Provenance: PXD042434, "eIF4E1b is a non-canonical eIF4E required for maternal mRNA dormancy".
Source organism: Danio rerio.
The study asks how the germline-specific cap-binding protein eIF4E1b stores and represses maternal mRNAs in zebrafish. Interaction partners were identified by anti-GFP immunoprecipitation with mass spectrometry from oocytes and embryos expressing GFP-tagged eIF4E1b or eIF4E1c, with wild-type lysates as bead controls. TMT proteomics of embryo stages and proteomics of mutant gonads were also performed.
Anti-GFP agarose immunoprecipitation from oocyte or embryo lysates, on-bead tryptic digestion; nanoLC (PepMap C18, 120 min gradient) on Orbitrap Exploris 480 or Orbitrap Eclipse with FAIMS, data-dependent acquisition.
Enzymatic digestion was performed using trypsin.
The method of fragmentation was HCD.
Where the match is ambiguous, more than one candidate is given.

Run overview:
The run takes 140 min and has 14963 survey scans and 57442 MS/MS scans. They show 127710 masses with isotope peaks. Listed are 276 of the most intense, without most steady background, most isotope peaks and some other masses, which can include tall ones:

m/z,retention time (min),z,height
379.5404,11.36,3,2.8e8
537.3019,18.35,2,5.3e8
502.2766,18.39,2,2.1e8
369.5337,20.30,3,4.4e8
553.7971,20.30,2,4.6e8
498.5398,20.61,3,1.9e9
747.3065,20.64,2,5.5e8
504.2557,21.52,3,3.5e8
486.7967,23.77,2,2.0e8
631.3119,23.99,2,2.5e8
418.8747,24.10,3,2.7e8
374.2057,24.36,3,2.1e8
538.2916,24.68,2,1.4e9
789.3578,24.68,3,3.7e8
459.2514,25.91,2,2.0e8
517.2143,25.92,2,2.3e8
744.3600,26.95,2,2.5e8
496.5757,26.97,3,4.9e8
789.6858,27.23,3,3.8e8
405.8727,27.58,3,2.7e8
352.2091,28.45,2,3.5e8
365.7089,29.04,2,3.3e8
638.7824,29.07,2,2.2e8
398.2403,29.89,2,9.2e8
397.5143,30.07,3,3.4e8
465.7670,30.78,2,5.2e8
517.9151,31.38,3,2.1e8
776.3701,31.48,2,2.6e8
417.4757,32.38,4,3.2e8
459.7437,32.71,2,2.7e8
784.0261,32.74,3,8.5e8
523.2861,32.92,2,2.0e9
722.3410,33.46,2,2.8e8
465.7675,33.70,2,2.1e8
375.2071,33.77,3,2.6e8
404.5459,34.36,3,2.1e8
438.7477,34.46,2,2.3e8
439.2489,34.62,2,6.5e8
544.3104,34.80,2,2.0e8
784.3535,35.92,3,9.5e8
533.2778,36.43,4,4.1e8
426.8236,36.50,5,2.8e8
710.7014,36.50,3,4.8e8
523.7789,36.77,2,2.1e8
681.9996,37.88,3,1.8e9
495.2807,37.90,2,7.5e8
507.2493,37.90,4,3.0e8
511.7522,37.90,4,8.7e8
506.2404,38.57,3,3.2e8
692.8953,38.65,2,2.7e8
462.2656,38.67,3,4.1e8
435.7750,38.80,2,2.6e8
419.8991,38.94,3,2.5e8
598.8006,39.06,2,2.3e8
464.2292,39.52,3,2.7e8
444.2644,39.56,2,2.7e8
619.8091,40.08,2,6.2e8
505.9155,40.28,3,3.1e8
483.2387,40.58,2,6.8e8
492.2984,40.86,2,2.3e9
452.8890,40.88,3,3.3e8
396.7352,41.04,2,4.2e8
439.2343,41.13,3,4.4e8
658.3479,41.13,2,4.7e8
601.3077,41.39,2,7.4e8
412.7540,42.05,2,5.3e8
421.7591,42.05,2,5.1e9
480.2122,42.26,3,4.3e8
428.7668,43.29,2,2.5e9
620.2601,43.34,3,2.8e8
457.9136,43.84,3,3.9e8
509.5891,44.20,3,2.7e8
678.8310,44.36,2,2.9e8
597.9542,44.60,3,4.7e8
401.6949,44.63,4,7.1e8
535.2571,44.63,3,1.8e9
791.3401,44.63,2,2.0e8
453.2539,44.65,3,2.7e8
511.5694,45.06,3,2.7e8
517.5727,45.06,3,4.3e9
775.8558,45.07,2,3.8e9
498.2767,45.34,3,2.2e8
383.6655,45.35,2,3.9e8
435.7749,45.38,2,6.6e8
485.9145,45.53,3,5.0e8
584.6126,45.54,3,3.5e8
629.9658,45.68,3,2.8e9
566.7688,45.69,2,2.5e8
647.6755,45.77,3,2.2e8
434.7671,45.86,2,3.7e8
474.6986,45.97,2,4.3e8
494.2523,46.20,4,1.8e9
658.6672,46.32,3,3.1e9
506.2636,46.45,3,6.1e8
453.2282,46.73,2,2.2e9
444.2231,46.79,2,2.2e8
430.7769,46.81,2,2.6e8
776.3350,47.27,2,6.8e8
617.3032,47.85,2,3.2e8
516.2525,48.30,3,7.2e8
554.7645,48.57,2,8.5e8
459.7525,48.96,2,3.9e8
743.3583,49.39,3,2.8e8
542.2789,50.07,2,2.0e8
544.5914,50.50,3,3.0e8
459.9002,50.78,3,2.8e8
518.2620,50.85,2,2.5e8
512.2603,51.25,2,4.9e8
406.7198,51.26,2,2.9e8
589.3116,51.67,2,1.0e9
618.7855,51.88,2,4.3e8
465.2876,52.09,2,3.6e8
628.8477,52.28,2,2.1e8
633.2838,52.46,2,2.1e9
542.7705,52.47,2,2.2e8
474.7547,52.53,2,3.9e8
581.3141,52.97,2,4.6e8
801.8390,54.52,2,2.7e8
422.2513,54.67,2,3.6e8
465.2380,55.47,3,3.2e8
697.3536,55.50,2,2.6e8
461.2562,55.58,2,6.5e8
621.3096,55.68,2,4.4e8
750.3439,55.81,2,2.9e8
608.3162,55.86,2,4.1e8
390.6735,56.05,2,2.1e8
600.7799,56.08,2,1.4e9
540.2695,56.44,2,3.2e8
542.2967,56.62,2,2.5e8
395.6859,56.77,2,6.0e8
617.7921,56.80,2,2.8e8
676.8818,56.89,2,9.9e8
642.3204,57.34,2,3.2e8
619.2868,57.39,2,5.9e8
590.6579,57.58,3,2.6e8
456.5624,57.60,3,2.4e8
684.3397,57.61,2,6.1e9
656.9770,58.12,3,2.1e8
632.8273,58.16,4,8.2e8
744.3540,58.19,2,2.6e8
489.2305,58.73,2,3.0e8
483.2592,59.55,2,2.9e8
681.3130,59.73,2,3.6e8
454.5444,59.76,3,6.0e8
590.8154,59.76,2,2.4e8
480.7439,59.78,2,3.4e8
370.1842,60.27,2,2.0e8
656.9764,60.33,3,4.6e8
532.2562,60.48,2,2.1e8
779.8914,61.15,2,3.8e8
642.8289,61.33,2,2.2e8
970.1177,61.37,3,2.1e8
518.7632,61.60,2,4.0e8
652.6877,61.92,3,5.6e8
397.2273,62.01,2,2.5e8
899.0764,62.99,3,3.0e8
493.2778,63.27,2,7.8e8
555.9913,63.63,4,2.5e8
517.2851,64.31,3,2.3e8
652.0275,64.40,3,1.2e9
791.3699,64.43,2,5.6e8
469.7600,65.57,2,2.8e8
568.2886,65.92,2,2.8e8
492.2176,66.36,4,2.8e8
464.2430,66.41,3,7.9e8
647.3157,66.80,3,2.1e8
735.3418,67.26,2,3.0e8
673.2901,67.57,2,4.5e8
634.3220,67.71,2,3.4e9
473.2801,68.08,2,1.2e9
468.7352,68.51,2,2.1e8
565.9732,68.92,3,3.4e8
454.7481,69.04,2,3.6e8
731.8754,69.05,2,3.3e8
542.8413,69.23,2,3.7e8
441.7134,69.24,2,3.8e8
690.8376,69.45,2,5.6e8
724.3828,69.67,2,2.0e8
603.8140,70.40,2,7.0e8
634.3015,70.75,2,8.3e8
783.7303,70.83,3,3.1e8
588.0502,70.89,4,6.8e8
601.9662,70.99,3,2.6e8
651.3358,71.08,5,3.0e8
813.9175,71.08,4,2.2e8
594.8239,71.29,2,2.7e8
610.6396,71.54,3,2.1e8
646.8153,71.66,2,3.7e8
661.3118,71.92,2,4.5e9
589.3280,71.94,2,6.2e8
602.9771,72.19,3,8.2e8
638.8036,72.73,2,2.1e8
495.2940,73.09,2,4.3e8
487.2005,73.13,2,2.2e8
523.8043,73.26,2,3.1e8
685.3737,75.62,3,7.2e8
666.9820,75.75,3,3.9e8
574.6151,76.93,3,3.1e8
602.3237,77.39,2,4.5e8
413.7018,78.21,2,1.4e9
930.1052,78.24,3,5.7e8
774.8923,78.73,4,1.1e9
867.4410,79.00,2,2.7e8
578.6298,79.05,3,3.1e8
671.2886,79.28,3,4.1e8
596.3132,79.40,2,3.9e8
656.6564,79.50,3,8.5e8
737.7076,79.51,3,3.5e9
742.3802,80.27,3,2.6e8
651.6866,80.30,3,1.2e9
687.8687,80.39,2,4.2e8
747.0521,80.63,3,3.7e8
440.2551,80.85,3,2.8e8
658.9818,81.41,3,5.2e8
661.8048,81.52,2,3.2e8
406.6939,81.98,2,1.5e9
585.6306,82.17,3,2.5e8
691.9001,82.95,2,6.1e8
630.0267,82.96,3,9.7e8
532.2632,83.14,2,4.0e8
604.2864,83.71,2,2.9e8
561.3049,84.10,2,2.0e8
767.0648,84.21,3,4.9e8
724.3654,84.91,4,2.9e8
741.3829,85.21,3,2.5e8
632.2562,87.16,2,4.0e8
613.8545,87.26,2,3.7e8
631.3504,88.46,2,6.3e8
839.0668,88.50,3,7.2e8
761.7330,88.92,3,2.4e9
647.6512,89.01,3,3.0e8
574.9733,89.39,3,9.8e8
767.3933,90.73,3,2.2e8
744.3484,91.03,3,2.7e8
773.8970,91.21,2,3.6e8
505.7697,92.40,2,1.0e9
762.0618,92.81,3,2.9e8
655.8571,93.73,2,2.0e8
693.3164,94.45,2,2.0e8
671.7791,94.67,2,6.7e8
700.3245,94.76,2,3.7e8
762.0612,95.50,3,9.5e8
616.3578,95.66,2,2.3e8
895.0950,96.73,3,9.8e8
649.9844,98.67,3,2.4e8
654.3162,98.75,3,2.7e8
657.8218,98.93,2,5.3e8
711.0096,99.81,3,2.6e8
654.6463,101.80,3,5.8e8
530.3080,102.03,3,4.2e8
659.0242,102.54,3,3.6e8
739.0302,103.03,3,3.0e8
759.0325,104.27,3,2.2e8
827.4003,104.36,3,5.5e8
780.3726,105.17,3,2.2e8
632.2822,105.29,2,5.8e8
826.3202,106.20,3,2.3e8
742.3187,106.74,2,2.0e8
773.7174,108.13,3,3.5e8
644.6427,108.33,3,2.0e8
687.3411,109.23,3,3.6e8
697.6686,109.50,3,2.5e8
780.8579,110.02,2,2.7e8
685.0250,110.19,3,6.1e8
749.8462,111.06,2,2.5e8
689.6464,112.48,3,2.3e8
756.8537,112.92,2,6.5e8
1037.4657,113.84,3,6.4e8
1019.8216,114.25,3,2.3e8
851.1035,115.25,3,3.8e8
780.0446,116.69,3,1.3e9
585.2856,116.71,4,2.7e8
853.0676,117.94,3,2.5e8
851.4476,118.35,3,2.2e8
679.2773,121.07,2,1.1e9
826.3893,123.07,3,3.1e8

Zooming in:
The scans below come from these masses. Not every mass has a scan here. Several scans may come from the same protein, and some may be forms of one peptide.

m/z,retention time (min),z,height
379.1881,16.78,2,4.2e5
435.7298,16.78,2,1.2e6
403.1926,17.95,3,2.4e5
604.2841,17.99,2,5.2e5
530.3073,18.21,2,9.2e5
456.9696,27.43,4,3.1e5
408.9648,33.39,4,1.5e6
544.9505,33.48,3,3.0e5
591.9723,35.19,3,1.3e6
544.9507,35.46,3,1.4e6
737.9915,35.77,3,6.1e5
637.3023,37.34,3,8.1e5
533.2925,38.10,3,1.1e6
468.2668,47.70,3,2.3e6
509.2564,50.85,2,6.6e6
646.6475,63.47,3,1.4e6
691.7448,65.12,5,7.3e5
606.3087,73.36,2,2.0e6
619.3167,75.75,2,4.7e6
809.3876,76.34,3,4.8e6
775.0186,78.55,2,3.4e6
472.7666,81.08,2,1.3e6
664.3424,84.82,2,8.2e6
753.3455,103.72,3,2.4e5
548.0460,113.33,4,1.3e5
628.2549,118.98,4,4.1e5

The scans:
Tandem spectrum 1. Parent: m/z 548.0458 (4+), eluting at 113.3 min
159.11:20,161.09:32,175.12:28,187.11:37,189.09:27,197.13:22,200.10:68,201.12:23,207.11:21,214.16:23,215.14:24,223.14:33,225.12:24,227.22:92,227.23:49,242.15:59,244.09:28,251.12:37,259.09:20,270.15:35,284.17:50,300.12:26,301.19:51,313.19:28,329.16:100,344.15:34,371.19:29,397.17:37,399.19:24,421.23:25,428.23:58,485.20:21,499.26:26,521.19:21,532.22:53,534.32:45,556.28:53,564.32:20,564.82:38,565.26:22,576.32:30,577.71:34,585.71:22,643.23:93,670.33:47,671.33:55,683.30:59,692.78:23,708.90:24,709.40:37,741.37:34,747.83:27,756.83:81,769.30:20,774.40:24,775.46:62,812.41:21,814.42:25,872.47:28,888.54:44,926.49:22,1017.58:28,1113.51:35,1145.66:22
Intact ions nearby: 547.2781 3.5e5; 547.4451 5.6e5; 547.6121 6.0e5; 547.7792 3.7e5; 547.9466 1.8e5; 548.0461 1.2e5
What it could be:
1. TSVEDLQSALQELLQLHHK [0.99]
Protein: Uncharacterized protein LOC393502 precursor (zgc:66455, A0A8M1PBD8)
Fragment ions:
284.17: y2
421.23: y3
534.32: y4
775.46: y6
888.54: y7
1017.58: y8
1145.66: y9
708.90: y12(2+)
189.09: b2
532.22: b5
564.32: y9-H2O(2+)
564.82: y9-NH3(2+)
270.15: b3-H2O
399.19: b4-H2O
161.09: a2
313.19: internal-ALQ
344.15: internal-VED
371.19: internal-LQE
709.40: y12(2+) M+1
Probable co-eluting peptide: RGDVAGNAQQDPPSDVSSFIAQIIM(+15.99)LNHPGK (6+), giving y3 301.19, b3 329.16, b4 428.23, b5 499.26, b6 556.28, b7 670.33, b8 741.37, y7 812.41

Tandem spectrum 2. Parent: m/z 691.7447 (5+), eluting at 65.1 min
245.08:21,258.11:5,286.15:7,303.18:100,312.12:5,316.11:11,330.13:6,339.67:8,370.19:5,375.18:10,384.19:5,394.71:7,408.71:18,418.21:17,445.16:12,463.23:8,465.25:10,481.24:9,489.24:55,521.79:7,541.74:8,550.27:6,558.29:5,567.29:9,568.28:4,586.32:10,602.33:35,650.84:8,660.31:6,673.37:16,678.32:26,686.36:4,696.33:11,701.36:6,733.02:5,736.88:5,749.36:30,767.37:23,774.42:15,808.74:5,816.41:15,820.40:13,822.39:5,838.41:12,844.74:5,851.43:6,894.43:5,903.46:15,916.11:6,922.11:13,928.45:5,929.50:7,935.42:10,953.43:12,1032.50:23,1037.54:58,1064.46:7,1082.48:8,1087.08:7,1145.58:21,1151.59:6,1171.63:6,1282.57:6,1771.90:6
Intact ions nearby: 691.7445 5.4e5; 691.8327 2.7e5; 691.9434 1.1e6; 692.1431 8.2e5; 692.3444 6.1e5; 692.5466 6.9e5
What it could be:
1. ETLHSQAADEAEVPQERPAHILEETAIADQR [0.99]
Protein: Pyridoxal-dependent decarboxylase domain-containing protein 1 (pdxdc1, Q66HY8)
Fragment ions:
303.18: y2
418.21: y3
489.24: y4
602.33: y5
673.37: y6
774.42: y7
903.46: y8
1032.50: y9
1145.58: y10
1037.54: y18(2+)
1087.08: y19(2+)
1151.59: y20(2+)
481.24: b4
696.33: b6
767.37: b7
384.19: b7(2+)
838.41: b8
953.43: b9
1082.48: b10
541.74: b10(2+)
1282.57: b12
733.02: b20(3+)
851.43: b23(3+)
894.43: b24(3+)
286.15: y2-NH3
463.23: b4-H2O
550.27: b5-H2O
678.32: b6-H2O
339.67: b6-H2O(2+)
749.36: b7-H2O
375.18: b7-H2O(2+)
820.40: b8-H2O
935.42: b9-H2O
1064.46: b10-H2O
245.08: internal-DE
258.11: internal-QE
312.12: internal-EAE-H2O
316.11: internal-ADE
330.13: internal-EAE
445.16: internal-DEAE

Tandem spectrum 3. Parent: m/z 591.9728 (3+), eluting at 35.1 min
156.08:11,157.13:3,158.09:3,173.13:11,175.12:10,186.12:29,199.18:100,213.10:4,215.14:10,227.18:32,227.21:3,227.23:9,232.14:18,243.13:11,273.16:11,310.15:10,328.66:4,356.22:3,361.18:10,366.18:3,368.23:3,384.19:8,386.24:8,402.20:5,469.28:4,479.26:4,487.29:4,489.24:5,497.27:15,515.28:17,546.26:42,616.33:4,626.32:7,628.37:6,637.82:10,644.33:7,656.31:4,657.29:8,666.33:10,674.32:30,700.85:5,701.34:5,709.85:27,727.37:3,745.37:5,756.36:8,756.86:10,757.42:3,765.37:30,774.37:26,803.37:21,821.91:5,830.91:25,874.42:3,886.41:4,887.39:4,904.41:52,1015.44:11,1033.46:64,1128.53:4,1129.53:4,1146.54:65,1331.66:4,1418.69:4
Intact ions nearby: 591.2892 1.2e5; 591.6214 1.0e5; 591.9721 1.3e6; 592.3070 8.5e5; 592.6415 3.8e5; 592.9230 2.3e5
What it could be:
1. ILESGKLETEQGQEGR [0.99]
Protein: Pyridoxal-dependent decarboxylase domain-containing protein 1 (pdxdc1, Q66HY8)
Fragment ions:
175.12: y1
232.14: y2
361.18: y3
489.24: y4
546.26: y5
674.32: y6
803.37: y7
904.41: y8
1033.46: y9
1146.54: y10
637.82: y11(2+)
1331.66: y12
666.33: y12(2+)
1418.69: y13
709.85: y13(2+)
774.37: y14(2+)
830.91: y15(2+)
227.18: b2
356.22: b3
628.37: b6
158.09: y1-NH3
656.31: y6-H2O
657.29: y6-NH3
328.66: y6-H2O(2+)
886.41: y8-H2O
887.39: y8-NH3
1015.44: y9-H2O
1128.53: y10-H2O
700.85: y13-H2O(2+)
701.34: y13-NH3(2+)
765.37: y14-H2O(2+)
821.91: y15-H2O(2+)
199.18: a2
186.12: internal-GK
215.14: internal-LE-CO
243.13: internal-LE
273.16: internal-SGK
386.24: internal-SGKL
402.20: internal-ESGK
1129.53: y10-H2O M+1

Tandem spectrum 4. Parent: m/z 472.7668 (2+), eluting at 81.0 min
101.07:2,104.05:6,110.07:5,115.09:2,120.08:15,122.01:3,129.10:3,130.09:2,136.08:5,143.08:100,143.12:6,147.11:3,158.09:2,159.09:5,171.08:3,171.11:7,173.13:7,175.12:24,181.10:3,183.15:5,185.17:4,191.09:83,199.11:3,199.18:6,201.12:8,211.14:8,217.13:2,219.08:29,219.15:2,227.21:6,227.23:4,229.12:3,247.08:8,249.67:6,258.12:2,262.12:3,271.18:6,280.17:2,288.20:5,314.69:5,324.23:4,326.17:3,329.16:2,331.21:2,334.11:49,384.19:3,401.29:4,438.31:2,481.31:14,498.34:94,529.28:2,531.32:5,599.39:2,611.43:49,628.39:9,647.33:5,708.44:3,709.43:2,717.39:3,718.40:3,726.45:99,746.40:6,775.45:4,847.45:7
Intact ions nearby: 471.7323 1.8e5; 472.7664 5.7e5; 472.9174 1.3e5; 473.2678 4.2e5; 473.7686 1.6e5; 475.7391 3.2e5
What it could be:
1. SMDLPLLR [0.99]
Protein: Uncharacterized protein LOC393502 precursor (zgc:66455, A0A8M1PBD8)
Fragment ions:
175.12: y1
288.20: y2
401.29: y3
498.34: y4
249.67: y4(2+)
611.43: y5
726.45: y6
219.08: b2
334.11: b3
158.09: y1-NH3
271.18: y2-NH3
481.31: y4-NH3
708.44: y6-H2O
709.43: y6-NH3
191.09: a2
183.15: internal-LP-CO
201.12: internal-DL-CO
211.14: internal-LP
229.12: internal-DL
247.08: internal-MD
324.23: internal-LPL
326.17: internal-DLP
104.05: Imm-M

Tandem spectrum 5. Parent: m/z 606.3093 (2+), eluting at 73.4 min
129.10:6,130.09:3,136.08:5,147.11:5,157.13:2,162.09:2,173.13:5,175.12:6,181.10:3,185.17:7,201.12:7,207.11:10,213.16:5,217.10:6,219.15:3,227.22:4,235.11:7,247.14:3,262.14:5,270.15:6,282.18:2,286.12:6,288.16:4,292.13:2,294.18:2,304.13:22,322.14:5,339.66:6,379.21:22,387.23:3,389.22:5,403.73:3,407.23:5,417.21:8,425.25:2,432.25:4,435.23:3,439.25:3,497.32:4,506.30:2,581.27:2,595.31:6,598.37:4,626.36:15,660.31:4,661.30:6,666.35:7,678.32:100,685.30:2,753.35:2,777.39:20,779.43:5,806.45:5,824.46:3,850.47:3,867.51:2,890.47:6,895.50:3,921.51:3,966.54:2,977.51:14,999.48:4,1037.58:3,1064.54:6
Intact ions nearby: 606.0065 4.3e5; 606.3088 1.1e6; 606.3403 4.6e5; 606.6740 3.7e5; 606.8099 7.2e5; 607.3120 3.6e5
What it could be:
1. FSSLVPSDGFR [0.99]
Protein: Uncharacterized protein LOC393502 precursor (zgc:66455, A0A8M1PBD8)
Fragment ions:
175.12: y1
379.21: y3
581.27: y5
678.32: y6
339.66: y6(2+)
777.39: y7
890.47: y8
977.51: y9
1064.54: y10
235.11: b2
322.14: b3
435.23: b4
660.31: y6-H2O
661.30: y6-NH3
217.10: b2-H2O
304.13: b3-H2O
417.21: b4-H2O
207.11: a2
407.23: a4
173.13: internal-SL-CO
185.17: internal-LV-CO
201.12: internal-SL
213.16: internal-LV
270.15: internal-SSL-H2O
288.16: internal-SSL
387.23: internal-SSLV

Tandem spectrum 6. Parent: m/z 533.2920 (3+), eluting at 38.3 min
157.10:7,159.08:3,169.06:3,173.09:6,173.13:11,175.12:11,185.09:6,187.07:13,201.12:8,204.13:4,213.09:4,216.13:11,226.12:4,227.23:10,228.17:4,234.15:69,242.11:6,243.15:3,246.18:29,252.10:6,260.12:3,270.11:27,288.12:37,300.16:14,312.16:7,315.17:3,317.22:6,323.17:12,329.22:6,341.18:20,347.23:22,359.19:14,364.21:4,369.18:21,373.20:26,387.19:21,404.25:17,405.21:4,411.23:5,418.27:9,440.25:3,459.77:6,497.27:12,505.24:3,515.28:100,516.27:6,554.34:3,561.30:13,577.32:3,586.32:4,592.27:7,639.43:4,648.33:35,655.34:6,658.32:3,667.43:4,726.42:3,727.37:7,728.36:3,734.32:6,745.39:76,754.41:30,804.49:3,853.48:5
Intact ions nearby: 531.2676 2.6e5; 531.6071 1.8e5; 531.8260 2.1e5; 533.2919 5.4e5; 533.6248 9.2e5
What it could be:
1. LSNKPDVVPSGVTER [0.99]
Protein: Zinc transporter 6 isoform X1 (slc30a6, A0AC58H0R6)
Fragment ions:
175.12: y1
405.21: y3
561.30: y5
648.33: y6
745.39: y7
373.20: y7(2+)
201.12: b2
315.17: b3
655.34: b6
754.41: b7
853.48: b8
727.37: y7-H2O
728.36: y7-NH3
173.13: a2
726.42: a7
242.11: internal-PSG
312.16: internal-PDV
341.18: internal-KPD
387.19: internal-GVTE
411.23: internal-PDVV
440.25: internal-KPDV

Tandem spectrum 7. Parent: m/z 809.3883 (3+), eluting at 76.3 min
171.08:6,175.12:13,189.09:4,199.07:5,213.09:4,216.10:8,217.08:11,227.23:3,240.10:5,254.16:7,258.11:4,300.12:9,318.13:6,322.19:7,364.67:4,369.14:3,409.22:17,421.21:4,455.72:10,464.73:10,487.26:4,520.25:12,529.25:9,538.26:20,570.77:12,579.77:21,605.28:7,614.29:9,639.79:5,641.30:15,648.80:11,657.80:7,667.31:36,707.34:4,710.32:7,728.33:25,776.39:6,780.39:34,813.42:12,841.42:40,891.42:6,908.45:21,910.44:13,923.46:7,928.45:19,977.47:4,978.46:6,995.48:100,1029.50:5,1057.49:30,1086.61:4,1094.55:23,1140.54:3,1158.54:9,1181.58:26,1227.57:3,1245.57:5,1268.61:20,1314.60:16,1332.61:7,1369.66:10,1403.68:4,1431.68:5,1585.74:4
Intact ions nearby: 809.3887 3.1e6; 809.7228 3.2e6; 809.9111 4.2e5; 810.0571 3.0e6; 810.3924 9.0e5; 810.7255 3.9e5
What it could be:
1. RPGAGSDSISETSSVSQLEESFR [0.99]
Protein: Pyridoxal-dependent decarboxylase domain-containing protein 1 (pdxdc1, Q66HY8)
Fragment ions:
175.12: y1
322.19: y2
409.22: y3
538.26: y4
667.31: y5
780.39: y6
908.45: y7
995.48: y8
1094.55: y9
1181.58: y10
1268.61: y11
1369.66: y12
1585.74: y14
254.16: b2
641.30: b7
728.33: b8
364.67: b8(2+)
841.42: b9
421.21: b9(2+)
928.45: b10
464.73: b10(2+)
1057.49: b11
529.25: b11(2+)
1158.54: b12
579.77: b12(2+)
1245.57: b13
1332.61: b14
1431.68: b15
891.42: y7-NH3
977.47: y8-H2O
978.46: y8-NH3
710.32: b8-H2O
910.44: b10-H2O
455.72: b10-H2O(2+)
1140.54: b12-H2O
570.77: b12-H2O(2+)
1227.57: b13-H2O
614.29: b13-H2O(2+)
1314.60: b14-H2O
657.80: b14-H2O(2+)
707.34: b15-H2O(2+)
813.42: a9
1029.50: a11
1403.68: a15
171.08: internal-TS-H2O
189.09: internal-TS
199.07: internal-SE-H2O
216.10: internal-SQ
217.08: internal-SE
300.12: internal-SET-H2O
318.13: internal-SET

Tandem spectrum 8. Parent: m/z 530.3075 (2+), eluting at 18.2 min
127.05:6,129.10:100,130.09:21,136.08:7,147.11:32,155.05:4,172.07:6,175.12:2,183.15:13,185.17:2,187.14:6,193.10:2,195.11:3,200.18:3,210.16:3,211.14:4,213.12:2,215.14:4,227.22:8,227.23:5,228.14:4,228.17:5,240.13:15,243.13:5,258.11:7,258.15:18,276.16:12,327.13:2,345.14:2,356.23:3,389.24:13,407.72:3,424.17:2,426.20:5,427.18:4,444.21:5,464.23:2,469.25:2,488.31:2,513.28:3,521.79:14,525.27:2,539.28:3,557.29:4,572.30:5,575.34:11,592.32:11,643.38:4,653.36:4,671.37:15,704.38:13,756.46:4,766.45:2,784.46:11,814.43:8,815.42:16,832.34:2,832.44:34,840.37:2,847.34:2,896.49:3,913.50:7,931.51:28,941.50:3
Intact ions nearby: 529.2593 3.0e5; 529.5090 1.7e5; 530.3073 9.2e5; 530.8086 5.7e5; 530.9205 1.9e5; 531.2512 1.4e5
What it could be:
1. KVQESVLEK [0.99]
Protein: Golgi phosphoprotein 3 (golph3a, Q503S3)
Fragment ions:
147.11: y1
276.16: y2
389.24: y3
488.31: y4
575.34: y5
704.38: y6
832.44: y7
931.51: y8
228.17: b2
356.23: b3
572.30: b5
671.37: b6
784.46: b7
913.50: b8
129.10: y1-H2O
130.09: y1-NH3
258.15: y2-H2O
814.43: y7-H2O
815.42: y7-NH3
407.72: y7-H2O(2+)
210.16: b2-H2O
211.14: b2-NH3
653.36: b6-H2O
766.45: b7-H2O
200.18: a2
643.38: a6
756.46: a7
521.79: precursor-NH3(2+)
215.14: internal-LE-CO
228.14: internal-VQ
243.13: internal-LE
258.11: internal-QE
327.13: internal-QES-H2O
345.14: internal-QES
444.21: internal-VQES

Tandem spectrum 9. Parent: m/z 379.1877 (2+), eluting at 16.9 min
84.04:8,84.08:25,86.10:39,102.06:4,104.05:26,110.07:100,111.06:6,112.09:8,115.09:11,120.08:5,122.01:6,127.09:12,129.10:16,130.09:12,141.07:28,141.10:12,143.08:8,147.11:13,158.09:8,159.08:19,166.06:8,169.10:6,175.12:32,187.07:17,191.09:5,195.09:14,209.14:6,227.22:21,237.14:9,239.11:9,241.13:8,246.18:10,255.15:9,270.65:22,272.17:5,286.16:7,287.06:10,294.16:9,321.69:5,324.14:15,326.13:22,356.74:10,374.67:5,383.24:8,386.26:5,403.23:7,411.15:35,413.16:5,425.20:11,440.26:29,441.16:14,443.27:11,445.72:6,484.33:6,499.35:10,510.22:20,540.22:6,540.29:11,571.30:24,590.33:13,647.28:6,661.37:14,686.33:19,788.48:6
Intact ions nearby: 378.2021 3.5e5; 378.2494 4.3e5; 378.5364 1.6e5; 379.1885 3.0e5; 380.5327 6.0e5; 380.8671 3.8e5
What it could be:
1. ADMGHVK [0.99]
Protein: Proliferating cell nuclear antigen (pcna, Q9PTP1)
Fragment ions:
147.11: y1
246.18: y2
383.24: y3
440.26: y4
571.30: y5
286.16: y5(2+)
686.33: y6
187.07: b2
129.10: y1-H2O
130.09: y1-NH3
159.08: a2
294.16: internal-GHV
326.13: internal-MGH
425.20: internal-MGHV
441.16: internal-DMGH
84.08: Imm-K-NH3
104.05: Imm-M
110.07: Imm-H

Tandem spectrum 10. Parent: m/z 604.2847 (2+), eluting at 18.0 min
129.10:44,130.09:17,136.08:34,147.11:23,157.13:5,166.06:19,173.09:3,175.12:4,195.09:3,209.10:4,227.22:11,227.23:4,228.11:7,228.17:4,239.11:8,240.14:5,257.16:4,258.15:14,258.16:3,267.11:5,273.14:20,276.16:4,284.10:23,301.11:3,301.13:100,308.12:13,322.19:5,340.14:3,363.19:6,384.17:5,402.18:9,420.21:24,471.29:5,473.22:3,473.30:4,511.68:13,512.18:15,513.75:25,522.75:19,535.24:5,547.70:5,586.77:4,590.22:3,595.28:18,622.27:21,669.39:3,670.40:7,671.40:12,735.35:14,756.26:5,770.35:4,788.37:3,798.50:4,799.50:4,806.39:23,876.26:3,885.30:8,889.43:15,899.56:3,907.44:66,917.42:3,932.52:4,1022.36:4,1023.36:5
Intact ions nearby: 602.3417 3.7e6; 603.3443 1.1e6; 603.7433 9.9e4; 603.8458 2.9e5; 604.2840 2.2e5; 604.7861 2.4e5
What it could be:
1. YHTAISDGSEK [0.99]
Protein: Myosin VIIAa isoform X1 (myo7aa, A0AC58HSC3)
Fragment ions:
147.11: y1
276.16: y2
363.19: y3
420.21: y4
535.24: y5
622.27: y6
735.35: y7
806.39: y8
907.44: y9
522.75: y10(2+)
301.13: b2
402.18: b3
473.22: b4
129.10: y1-H2O
130.09: y1-NH3
258.15: y2-H2O
889.43: y9-H2O
513.75: y10-H2O(2+)
384.17: b3-H2O
770.35: b7-H2O
273.14: a2
595.28: precursor-H2O(2+)
173.09: internal-TA
239.11: internal-HT
136.08: Imm-Y

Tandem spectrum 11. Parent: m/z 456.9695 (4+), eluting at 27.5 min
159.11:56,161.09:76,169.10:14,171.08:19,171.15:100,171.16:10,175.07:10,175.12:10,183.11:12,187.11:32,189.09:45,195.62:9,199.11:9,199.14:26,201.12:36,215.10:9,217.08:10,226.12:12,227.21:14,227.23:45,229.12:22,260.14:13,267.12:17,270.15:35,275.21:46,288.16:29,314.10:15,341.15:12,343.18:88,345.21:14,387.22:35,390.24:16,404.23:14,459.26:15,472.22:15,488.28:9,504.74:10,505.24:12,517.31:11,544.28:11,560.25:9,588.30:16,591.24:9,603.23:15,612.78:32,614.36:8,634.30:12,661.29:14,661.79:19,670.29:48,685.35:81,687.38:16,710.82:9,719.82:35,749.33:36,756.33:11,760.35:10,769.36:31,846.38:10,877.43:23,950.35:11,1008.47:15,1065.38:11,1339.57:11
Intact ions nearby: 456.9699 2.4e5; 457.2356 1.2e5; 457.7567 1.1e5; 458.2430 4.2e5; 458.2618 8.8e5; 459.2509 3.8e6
What it could be:
1. TSVVVDSEMKDEDDKK [0.99]
Protein: DNA ligase (lig1, B0S533)
Fragment ions:
275.21: y2
390.24: y3
195.62: y3(2+)
634.30: y5
749.33: y6
877.43: y7
1008.47: y8
504.74: y8(2+)
612.78: y10(2+)
1339.57: y11
670.29: y11(2+)
719.82: y12(2+)
769.36: y13(2+)
189.09: b2
288.16: b3
387.22: b4
560.25: b15(3+)
187.11: y3-NH3(2+)
661.29: y11-H2O(2+)
710.82: y12-H2O(2+)
760.35: y13-H2O(2+)
171.08: b2-H2O
270.15: b3-H2O
161.09: a2
171.15: internal-VV-CO
199.14: internal-VV
215.10: internal-VD
217.08: internal-SE
260.14: internal-MK
661.79: y11-H2O(2+) M+1

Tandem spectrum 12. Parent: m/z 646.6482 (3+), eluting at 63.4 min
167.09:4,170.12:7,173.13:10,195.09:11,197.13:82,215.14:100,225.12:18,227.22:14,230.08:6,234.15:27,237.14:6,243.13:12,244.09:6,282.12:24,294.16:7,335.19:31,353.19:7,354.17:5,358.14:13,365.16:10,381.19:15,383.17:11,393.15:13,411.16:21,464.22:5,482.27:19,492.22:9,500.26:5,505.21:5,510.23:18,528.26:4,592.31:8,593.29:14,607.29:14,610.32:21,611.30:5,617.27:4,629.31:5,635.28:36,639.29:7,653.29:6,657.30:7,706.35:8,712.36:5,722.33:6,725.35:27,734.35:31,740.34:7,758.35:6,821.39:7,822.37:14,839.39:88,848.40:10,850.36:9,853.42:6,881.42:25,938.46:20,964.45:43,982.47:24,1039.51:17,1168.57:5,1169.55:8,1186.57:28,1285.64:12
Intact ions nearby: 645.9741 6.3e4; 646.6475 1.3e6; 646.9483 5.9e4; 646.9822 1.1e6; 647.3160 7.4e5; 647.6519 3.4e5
What it could be:
1. EIESGHVFTVNDQFTSK [0.99]
Protein: Cullin-3A (cul3a, F6NVK8)
Fragment ions:
234.15: y2
335.19: y3
482.27: y4
610.32: y5
725.35: y6
839.39: y7
938.46: y8
1039.51: y9
1186.57: y10
1285.64: y11
848.40: y15(2+)
243.13: b2
653.29: b6
592.31: y5-H2O
593.29: y5-NH3
821.39: y7-H2O
822.37: y7-NH3
1168.57: y10-H2O
1169.55: y10-NH3
225.12: b2-H2O
354.17: b3-H2O
635.28: b6-H2O
734.35: b7-H2O
881.42: b8-H2O
982.47: b9-H2O
215.14: a2
167.09: internal-GH-CO
195.09: internal-GH
230.08: internal-ND
237.14: internal-HV
244.09: internal-DQ
282.12: internal-SGH
294.16: internal-GHV
358.14: internal-NDQ
381.19: internal-SGHV
411.16: internal-ESGH
505.21: internal-NDQF

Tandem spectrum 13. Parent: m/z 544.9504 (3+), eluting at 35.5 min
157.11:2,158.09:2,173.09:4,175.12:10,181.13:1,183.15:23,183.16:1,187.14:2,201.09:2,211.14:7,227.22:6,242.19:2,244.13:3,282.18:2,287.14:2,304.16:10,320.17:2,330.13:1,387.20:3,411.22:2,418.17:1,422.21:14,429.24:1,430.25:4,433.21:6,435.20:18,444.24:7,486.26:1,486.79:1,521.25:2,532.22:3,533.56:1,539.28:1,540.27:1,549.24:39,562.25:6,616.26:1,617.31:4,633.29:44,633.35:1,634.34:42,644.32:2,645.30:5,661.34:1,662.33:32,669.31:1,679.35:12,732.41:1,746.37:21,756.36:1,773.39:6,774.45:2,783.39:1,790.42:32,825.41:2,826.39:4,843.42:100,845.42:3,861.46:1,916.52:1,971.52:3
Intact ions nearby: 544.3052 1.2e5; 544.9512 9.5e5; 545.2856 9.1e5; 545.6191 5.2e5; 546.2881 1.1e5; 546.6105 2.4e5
What it could be:
1. RYDNLKPIAEEER [0.99]
Protein: ATP synthase F(0) complex subunit e, mitochondrial (atp5meb, Q08C42)
Fragment ions:
175.12: y1
304.16: y2
433.21: y3
562.25: y4
633.29: y5
746.37: y6
843.42: y7
422.21: y7(2+)
971.52: y8
486.26: y8(2+)
320.17: b2
435.20: b3
549.24: b4
662.33: b5
790.42: b6
444.24: b7(2+)
157.11: y1-H2O
158.09: y1-NH3
287.14: y2-NH3
616.26: y5-NH3
825.41: y7-H2O
826.39: y7-NH3
418.17: b3-NH3
532.22: b4-NH3
644.32: b5-H2O
645.30: b5-NH3
773.39: b6-NH3
387.20: b6-NH3(2+)
521.25: a4
634.34: a5
539.28: precursor-NH3(3+)
173.09: internal-AE-CO
183.15: internal-PI-CO
201.09: internal-AE
211.14: internal-PI
242.19: internal-LK
282.18: internal-PIA
330.13: internal-AEE
411.22: internal-PIAE
540.27: internal-PIAEE
669.31: internal-PIAEEE

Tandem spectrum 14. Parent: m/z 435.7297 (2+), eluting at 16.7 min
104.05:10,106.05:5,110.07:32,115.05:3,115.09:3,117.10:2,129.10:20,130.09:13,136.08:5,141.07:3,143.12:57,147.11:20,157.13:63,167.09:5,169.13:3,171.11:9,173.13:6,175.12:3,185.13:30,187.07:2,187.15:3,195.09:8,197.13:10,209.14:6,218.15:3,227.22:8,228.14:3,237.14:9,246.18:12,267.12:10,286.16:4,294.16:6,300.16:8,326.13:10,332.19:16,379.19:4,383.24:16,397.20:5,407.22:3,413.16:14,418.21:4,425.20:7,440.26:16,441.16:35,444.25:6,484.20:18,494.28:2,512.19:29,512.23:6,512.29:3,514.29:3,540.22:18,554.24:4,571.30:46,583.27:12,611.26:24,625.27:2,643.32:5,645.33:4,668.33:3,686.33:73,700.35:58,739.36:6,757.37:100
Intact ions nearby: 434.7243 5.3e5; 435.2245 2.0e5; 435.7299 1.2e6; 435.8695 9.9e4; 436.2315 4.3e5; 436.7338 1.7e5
Against scan 9, the neutral mass is about 113.08 Da heavier. The two peak together, so the shorter may have broken off the longer in the ion source. The peaks in common include scan 9's y1, y2, y3, y4, y5, y5(2+) and y6. Moved by the same mass: that scan's b2 to 300.16 (b3 here).
What it could be:
1. IADMGHVK [0.99]
Protein: Proliferating cell nuclear antigen (pcna, Q9PTP1)
Fragment ions:
147.11: y1
246.18: y2
383.24: y3
440.26: y4
571.30: y5
286.16: y5(2+)
686.33: y6
757.37: y7
379.19: y7(2+)
185.13: b2
300.16: b3
625.27: b6
129.10: y1-H2O
130.09: y1-NH3
668.33: y6-H2O
739.36: y7-H2O
157.13: a2
167.09: internal-GH-CO
187.07: internal-AD
195.09: internal-GH
209.14: internal-HV-CO
237.14: internal-HV
294.16: internal-GHV
326.13: internal-MGH
425.20: internal-MGHV
441.16: internal-DMGH
104.05: Imm-M
110.07: Imm-H

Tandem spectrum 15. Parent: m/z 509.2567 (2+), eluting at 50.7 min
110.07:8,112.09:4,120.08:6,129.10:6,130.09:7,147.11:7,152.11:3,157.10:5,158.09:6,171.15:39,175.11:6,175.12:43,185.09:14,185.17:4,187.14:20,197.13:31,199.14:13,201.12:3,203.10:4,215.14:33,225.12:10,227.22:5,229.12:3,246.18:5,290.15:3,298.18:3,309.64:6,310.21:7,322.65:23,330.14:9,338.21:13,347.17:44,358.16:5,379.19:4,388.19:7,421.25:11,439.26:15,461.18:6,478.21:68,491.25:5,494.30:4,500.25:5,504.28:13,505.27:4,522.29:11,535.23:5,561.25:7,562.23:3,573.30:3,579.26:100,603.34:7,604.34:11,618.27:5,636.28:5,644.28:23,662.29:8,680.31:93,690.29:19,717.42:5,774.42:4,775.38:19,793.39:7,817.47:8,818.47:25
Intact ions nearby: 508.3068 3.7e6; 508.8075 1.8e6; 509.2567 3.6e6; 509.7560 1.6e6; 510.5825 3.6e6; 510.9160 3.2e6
What it could be: unknown

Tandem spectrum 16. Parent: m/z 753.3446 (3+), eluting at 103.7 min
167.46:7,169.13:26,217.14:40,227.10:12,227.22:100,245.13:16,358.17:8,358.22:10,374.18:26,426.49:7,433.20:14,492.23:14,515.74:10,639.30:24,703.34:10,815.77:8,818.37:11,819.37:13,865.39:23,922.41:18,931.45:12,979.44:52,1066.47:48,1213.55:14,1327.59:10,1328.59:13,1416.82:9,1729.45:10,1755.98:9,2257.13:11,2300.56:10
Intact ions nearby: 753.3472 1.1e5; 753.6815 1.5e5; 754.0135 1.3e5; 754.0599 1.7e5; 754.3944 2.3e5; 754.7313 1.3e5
What it could be:
1. LMELDTDLNFSGGPEFSEEK [0.99]
Protein: Pyridoxal-dependent decarboxylase domain-containing protein 1 (pdxdc1, Q66HY8)
Fragment ions:
492.23: y4
639.30: y5
865.39: y7
433.20: y7(2+)
922.41: y8
979.44: y9
1066.47: y10
1213.55: y11
1327.59: y12
245.13: b2
374.18: b3
703.34: b6
818.37: b7
931.45: b8
217.14: a2
227.10: internal-PE
1328.59: y12 M+1

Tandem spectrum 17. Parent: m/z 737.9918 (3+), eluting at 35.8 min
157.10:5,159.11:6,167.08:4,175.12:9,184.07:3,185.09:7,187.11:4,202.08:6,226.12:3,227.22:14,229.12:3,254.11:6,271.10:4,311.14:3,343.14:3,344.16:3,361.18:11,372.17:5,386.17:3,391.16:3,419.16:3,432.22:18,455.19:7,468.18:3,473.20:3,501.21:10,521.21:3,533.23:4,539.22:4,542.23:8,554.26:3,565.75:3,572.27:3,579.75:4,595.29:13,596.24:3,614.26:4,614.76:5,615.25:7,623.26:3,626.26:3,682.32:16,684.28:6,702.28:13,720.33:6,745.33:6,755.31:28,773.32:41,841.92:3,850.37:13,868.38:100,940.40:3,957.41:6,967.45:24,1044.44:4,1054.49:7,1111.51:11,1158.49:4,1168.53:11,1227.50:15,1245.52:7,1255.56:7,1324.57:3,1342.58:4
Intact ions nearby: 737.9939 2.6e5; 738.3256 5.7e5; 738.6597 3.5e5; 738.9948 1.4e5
What it could be:
1. FSHENSAPSSGGSVEGSYAGER [0.99]
Protein: Pyridoxal-dependent decarboxylase domain-containing protein 1 (pdxdc1, Q66HY8)
Fragment ions:
175.12: y1
361.18: y3
432.22: y4
595.29: y5
682.32: y6
868.38: y8
967.45: y9
1054.49: y10
1111.51: y11
1168.53: y12
1255.56: y13
1342.58: y14
720.33: y15(2+)
372.17: b3
501.21: b4
615.25: b5
702.28: b6
773.32: b7
957.41: b9
1044.44: b10
1158.49: b12
579.75: b12(2+)
1245.52: b13
623.26: b13(2+)
344.16: y3-NH3
850.37: y8-H2O
684.28: b6-H2O
343.14: b6-NH3(2+)
755.31: b7-H2O
542.23: b11-H2O(2+)
1227.50: b13-H2O
614.26: b13-H2O(2+)
614.76: b13-NH3(2+)
745.33: a7
157.10: internal-PS-CO
159.11: internal-SV-CO
167.08: internal-PS-H2O
184.07: internal-NS-H2O
185.09: internal-PS
187.11: internal-SV
202.08: internal-NS
229.12: internal-VE
386.17: internal-PSSGG
468.18: internal-SHEN
473.20: internal-PSSGGS

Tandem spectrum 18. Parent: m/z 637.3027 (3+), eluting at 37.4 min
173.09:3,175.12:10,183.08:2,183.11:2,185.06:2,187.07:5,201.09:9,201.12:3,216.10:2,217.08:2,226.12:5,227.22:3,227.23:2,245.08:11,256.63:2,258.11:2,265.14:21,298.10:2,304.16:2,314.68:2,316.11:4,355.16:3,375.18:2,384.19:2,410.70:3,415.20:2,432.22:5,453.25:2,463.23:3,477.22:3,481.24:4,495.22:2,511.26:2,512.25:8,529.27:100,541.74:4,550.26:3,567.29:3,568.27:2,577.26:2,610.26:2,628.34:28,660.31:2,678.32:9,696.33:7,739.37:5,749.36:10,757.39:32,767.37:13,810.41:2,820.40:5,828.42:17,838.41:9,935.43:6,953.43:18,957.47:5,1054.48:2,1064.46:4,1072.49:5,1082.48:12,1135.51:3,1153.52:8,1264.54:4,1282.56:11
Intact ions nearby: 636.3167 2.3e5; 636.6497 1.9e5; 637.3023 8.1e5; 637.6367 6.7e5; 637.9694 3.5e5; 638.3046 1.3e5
Relative to scan 2, this peptide measures about 1544.80 Da lighter. Recurring here: that scan's b6, b7, b7(2+), b8, b9, b10, b10(2+) and b12. Shifted by that mass, divided by the ion's charge: that scan's y18(2+) to 265.14 (y4(2+) here), y19(2+) to 314.68 (y5(2+) here).
What it could be:
1. ETLHSQAADEAEVPQER [0.99]
Protein: Pyridoxal-dependent decarboxylase domain-containing protein 1 (pdxdc1, Q66HY8)
Fragment ions:
175.12: y1
304.16: y2
432.22: y3
529.27: y4
265.14: y4(2+)
628.34: y5
314.68: y5(2+)
757.39: y6
828.42: y7
957.47: y8
1072.49: y9
481.24: b4
568.27: b5
696.33: b6
767.37: b7
384.19: b7(2+)
838.41: b8
953.43: b9
477.22: b9(2+)
1082.48: b10
541.74: b10(2+)
1153.52: b11
577.26: b11(2+)
1282.56: b12
415.20: y3-NH3
511.26: y4-H2O
512.25: y4-NH3
256.63: y4-NH3(2+)
739.37: y6-H2O
810.41: y7-H2O
1054.48: y9-H2O
463.23: b4-H2O
550.26: b5-H2O
678.32: b6-H2O
749.36: b7-H2O
375.18: b7-H2O(2+)
820.40: b8-H2O
410.70: b8-H2O(2+)
935.43: b9-H2O
1064.46: b10-H2O
1135.51: b11-H2O
1264.54: b12-H2O
453.25: a4
173.09: internal-EA-CO
183.08: internal-EA-H2O
187.07: internal-AD
201.09: internal-EA
216.10: internal-SQ
217.08: internal-DE-CO
226.12: internal-PQ
245.08: internal-DE
258.11: internal-QE
298.10: internal-ADE-H2O
316.11: internal-ADE
355.16: internal-PQE

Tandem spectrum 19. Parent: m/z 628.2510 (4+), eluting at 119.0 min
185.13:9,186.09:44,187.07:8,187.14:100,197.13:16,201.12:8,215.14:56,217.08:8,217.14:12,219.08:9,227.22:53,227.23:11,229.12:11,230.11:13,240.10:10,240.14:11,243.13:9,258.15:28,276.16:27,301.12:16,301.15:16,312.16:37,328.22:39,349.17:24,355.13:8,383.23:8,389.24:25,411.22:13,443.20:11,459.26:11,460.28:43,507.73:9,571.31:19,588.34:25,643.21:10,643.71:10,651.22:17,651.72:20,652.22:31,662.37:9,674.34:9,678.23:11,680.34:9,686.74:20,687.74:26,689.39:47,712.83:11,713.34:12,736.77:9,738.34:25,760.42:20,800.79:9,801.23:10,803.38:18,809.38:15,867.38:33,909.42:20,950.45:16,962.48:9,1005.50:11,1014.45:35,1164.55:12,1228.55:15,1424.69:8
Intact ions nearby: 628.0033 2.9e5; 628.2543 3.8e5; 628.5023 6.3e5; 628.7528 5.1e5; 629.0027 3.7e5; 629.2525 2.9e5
What it could be: no reliable match

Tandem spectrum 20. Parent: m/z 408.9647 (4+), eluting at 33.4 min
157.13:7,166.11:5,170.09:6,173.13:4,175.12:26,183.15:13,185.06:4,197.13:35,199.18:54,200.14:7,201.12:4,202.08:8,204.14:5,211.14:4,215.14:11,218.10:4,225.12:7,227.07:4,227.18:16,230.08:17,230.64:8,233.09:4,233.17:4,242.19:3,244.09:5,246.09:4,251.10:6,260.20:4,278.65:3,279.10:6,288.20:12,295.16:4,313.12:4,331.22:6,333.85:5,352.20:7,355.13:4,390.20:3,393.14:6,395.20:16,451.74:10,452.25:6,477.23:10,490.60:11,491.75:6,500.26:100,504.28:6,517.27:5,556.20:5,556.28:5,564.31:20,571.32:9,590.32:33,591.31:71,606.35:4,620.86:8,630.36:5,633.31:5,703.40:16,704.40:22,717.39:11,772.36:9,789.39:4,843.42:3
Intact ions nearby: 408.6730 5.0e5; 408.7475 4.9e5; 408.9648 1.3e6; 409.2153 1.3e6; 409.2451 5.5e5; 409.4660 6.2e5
What it could be:
1. YDNLKPIAEEERR [0.99]
Protein: ATP synthase F(0) complex subunit e, mitochondrial (atp5meb, Q08C42)
Fragment ions:
175.12: y1
331.22: y2
166.11: y2(2+)
230.64: y3(2+)
295.16: y4(2+)
789.39: y6
395.20: y6(2+)
451.74: y7(2+)
500.26: y8(2+)
333.85: y8(3+)
564.31: y9(2+)
620.86: y10(2+)
452.25: y11(3+)
490.60: y12(3+)
279.10: b2
393.14: b3
772.36: y6-NH3
491.75: y8-NH3(2+)
251.10: a2

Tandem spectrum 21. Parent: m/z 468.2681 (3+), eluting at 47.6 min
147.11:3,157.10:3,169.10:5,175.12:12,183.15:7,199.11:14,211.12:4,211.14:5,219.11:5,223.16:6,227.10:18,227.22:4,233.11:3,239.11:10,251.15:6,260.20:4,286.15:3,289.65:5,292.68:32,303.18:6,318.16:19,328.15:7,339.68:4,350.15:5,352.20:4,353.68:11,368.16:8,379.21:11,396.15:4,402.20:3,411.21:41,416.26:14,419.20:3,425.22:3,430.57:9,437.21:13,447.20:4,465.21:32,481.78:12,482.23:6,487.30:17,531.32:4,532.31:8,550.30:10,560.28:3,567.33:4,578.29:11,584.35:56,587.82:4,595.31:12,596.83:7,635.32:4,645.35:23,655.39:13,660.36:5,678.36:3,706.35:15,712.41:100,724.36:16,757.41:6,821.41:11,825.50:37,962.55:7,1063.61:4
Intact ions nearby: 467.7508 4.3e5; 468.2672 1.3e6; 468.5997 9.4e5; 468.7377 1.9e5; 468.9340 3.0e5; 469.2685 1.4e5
What it could be:
1. LPETHIGAPALQR [0.99]
Protein: Family with sequence similarity 98, member B (fam98b, A0PJS3)
Fragment ions:
175.12: y1
303.18: y2
416.26: y3
487.30: y4
584.35: y5
292.68: y5(2+)
655.39: y6
712.41: y7
825.50: y8
962.55: y9
481.78: y9(2+)
1063.61: y10
532.31: y10(2+)
596.83: y11(2+)
645.35: y12(2+)
430.57: y12(3+)
211.14: b2
578.29: b5
289.65: b5(2+)
286.15: y2-NH3
567.33: y5-NH3
587.82: y11-H2O(2+)
560.28: b5-H2O
183.15: a2
550.30: a5
169.10: internal-AP
199.11: internal-PE-CO
211.12: internal-TH-CO
223.16: internal-HI-CO
227.10: internal-PE
239.11: internal-TH
251.15: internal-HI
328.15: internal-PET
350.15: internal-ETH-H2O
352.20: internal-THI
368.16: internal-ETH
379.21: internal-HIGA
465.21: internal-PETH
635.32: internal-PETHIG

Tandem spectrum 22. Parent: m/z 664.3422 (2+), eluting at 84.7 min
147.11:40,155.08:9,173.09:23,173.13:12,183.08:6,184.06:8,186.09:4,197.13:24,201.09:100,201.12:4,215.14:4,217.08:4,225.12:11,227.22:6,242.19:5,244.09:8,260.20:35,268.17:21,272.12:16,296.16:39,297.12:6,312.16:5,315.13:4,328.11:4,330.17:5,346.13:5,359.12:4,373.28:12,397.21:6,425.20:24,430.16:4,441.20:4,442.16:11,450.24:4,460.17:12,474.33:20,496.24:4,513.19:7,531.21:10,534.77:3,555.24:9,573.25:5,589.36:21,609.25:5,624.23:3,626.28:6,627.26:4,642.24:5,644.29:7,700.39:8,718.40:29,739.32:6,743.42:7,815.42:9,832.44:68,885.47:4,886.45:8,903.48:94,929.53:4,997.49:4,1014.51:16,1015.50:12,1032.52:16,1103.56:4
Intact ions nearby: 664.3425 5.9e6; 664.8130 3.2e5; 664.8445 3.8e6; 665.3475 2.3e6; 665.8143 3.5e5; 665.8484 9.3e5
What it could be:
1. (-17.03)-QLAEANEDTILK [0.99]
Protein: ATP synthase F(0) complex subunit e, mitochondrial (atp5meb, Q08C42)
Fragment ions:
147.11: y1
260.20: y2
373.28: y3
474.33: y4
589.36: y5
718.40: y6
832.44: y7
903.48: y8
1032.52: y9
1103.56: y10
225.12: b2
296.16: b3
425.20: b4
496.24: b5
739.32: b7
242.19: y2-H2O
700.39: y6-H2O
815.42: y7-NH3
885.47: y8-H2O
886.45: y8-NH3
1014.51: y9-H2O
1015.50: y9-NH3
197.13: a2
268.17: a3
397.21: a4
173.09: internal-AE-CO
183.08: internal-AE-H2O
186.09: internal-AN
201.09: internal-AE
215.14: internal-TI
217.08: internal-DT
244.09: internal-NE
272.12: internal-AEA
297.12: internal-EAN-H2O
312.16: internal-DTI-H2O
315.13: internal-EAN
328.11: internal-EDT-H2O
330.17: internal-DTI
346.13: internal-EDT
359.12: internal-NED
430.16: internal-ANED
460.17: internal-NEDT

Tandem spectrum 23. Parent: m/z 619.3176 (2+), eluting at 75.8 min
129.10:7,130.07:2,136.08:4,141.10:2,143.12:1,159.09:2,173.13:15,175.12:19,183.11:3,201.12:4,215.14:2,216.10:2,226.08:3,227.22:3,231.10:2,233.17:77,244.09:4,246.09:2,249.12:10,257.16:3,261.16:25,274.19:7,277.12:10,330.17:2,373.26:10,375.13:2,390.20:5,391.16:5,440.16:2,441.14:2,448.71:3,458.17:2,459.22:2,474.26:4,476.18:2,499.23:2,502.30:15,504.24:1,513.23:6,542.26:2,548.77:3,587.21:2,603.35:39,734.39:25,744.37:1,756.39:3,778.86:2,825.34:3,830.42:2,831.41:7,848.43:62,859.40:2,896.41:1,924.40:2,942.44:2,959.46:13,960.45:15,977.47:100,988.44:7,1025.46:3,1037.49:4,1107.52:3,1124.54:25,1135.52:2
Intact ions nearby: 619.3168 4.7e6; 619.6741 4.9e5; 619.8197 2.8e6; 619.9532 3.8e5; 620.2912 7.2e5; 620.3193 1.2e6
What it could be:
1. LFENMTEVVR [0.99]
Protein: Pyridoxal-dependent decarboxylase domain-containing protein 1 (pdxdc1, Q66HY8)
Fragment ions:
175.12: y1
274.19: y2
373.26: y3
502.30: y4
603.35: y5
734.39: y6
848.43: y7
977.47: y8
1124.54: y9
261.16: b2
390.20: b3
504.24: b4
257.16: y2-NH3
830.42: y7-H2O
831.41: y7-NH3
959.46: y8-H2O
960.45: y8-NH3
1107.52: y9-NH3
233.17: a2
216.10: internal-EN-CO
226.08: internal-EN-H2O
231.10: internal-TE
244.09: internal-EN
246.09: internal-NM
249.12: internal-FE-CO
277.12: internal-FE
330.17: internal-TEV
375.13: internal-ENM
391.16: internal-FEN
476.18: internal-ENMT

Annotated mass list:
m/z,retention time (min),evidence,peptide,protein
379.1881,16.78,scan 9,ADMGHVK,pcna
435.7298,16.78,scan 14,IADMGHVK,pcna
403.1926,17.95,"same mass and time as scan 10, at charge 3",YHTAISDGSEK,myo7aa
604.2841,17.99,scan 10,YHTAISDGSEK,myo7aa
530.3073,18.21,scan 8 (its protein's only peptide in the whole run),KVQESVLEK,golph3a (rests on one peptide)
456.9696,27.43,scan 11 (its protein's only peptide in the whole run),TSVVVDSEMKDEDDKK,lig1 (rests on one peptide)
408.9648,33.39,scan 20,YDNLKPIAEEERR,atp5meb
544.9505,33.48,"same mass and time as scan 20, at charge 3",YDNLKPIAEEERR,atp5meb
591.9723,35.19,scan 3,ILESGKLETEQGQEGR,pdxdc1
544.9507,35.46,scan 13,RYDNLKPIAEEER,atp5meb
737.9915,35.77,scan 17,FSHENSAPSSGGSVEGSYAGER,pdxdc1
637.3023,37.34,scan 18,ETLHSQAADEAEVPQER,pdxdc1
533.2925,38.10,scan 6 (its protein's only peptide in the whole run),LSNKPDVVPSGVTER,slc30a6 (rests on one peptide)
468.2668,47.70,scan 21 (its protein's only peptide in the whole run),LPETHIGAPALQR,fam98b (rests on one peptide)
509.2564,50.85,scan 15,unknown,-
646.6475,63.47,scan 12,EIESGHVFTVNDQFTSK,cul3a
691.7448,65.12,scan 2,ETLHSQAADEAEVPQERPAHILEETAIADQR,pdxdc1
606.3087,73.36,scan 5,FSSLVPSDGFR,Uncharacterized protein LOC393502 precursor (A0A8M1PBD8)
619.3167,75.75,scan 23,LFENMTEVVR,pdxdc1
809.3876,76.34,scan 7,RPGAGSDSISETSSVSQLEESFR,pdxdc1
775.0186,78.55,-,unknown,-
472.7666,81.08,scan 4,SMDLPLLR,Uncharacterized protein LOC393502 precursor (A0A8M1PBD8)
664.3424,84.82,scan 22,(-17.03)-QLAEANEDTILK,atp5meb
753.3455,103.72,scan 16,LMELDTDLNFSGGPEFSEEK,pdxdc1
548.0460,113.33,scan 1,TSVEDLQSALQELLQLHHK,Uncharacterized protein LOC393502 precursor (A0A8M1PBD8)
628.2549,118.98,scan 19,unknown,-

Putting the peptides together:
- Scans 1, 4 and 5: 3 peptides of Uncharacterized protein LOC393502 precursor (zgc:66455, A0A8M1PBD8). These scans cover residues 418-436 and 605-623 of its 633 residues.
- Scans 2, 3, 7, 16, 17, 18 and 23: 7 peptides of Pyridoxal-dependent decarboxylase domain-containing protein 1 (pdxdc1, Q66HY8). These scans cover residues 11-26, 378-399, 529-548, 582-591 and 684-737 of its 751 residues.
- Scans 9 and 14: 2 peptides of Proliferating cell nuclear antigen (pcna, Q9PTP1). These scans cover residues 241-248 of its 260 residues.
- Scans 13, 20 and 22: 3 peptides of ATP synthase F(0) complex subunit e, mitochondrial (atp5meb, Q08C42). These scans cover residues 29-42 and 60-71 of its 71 residues.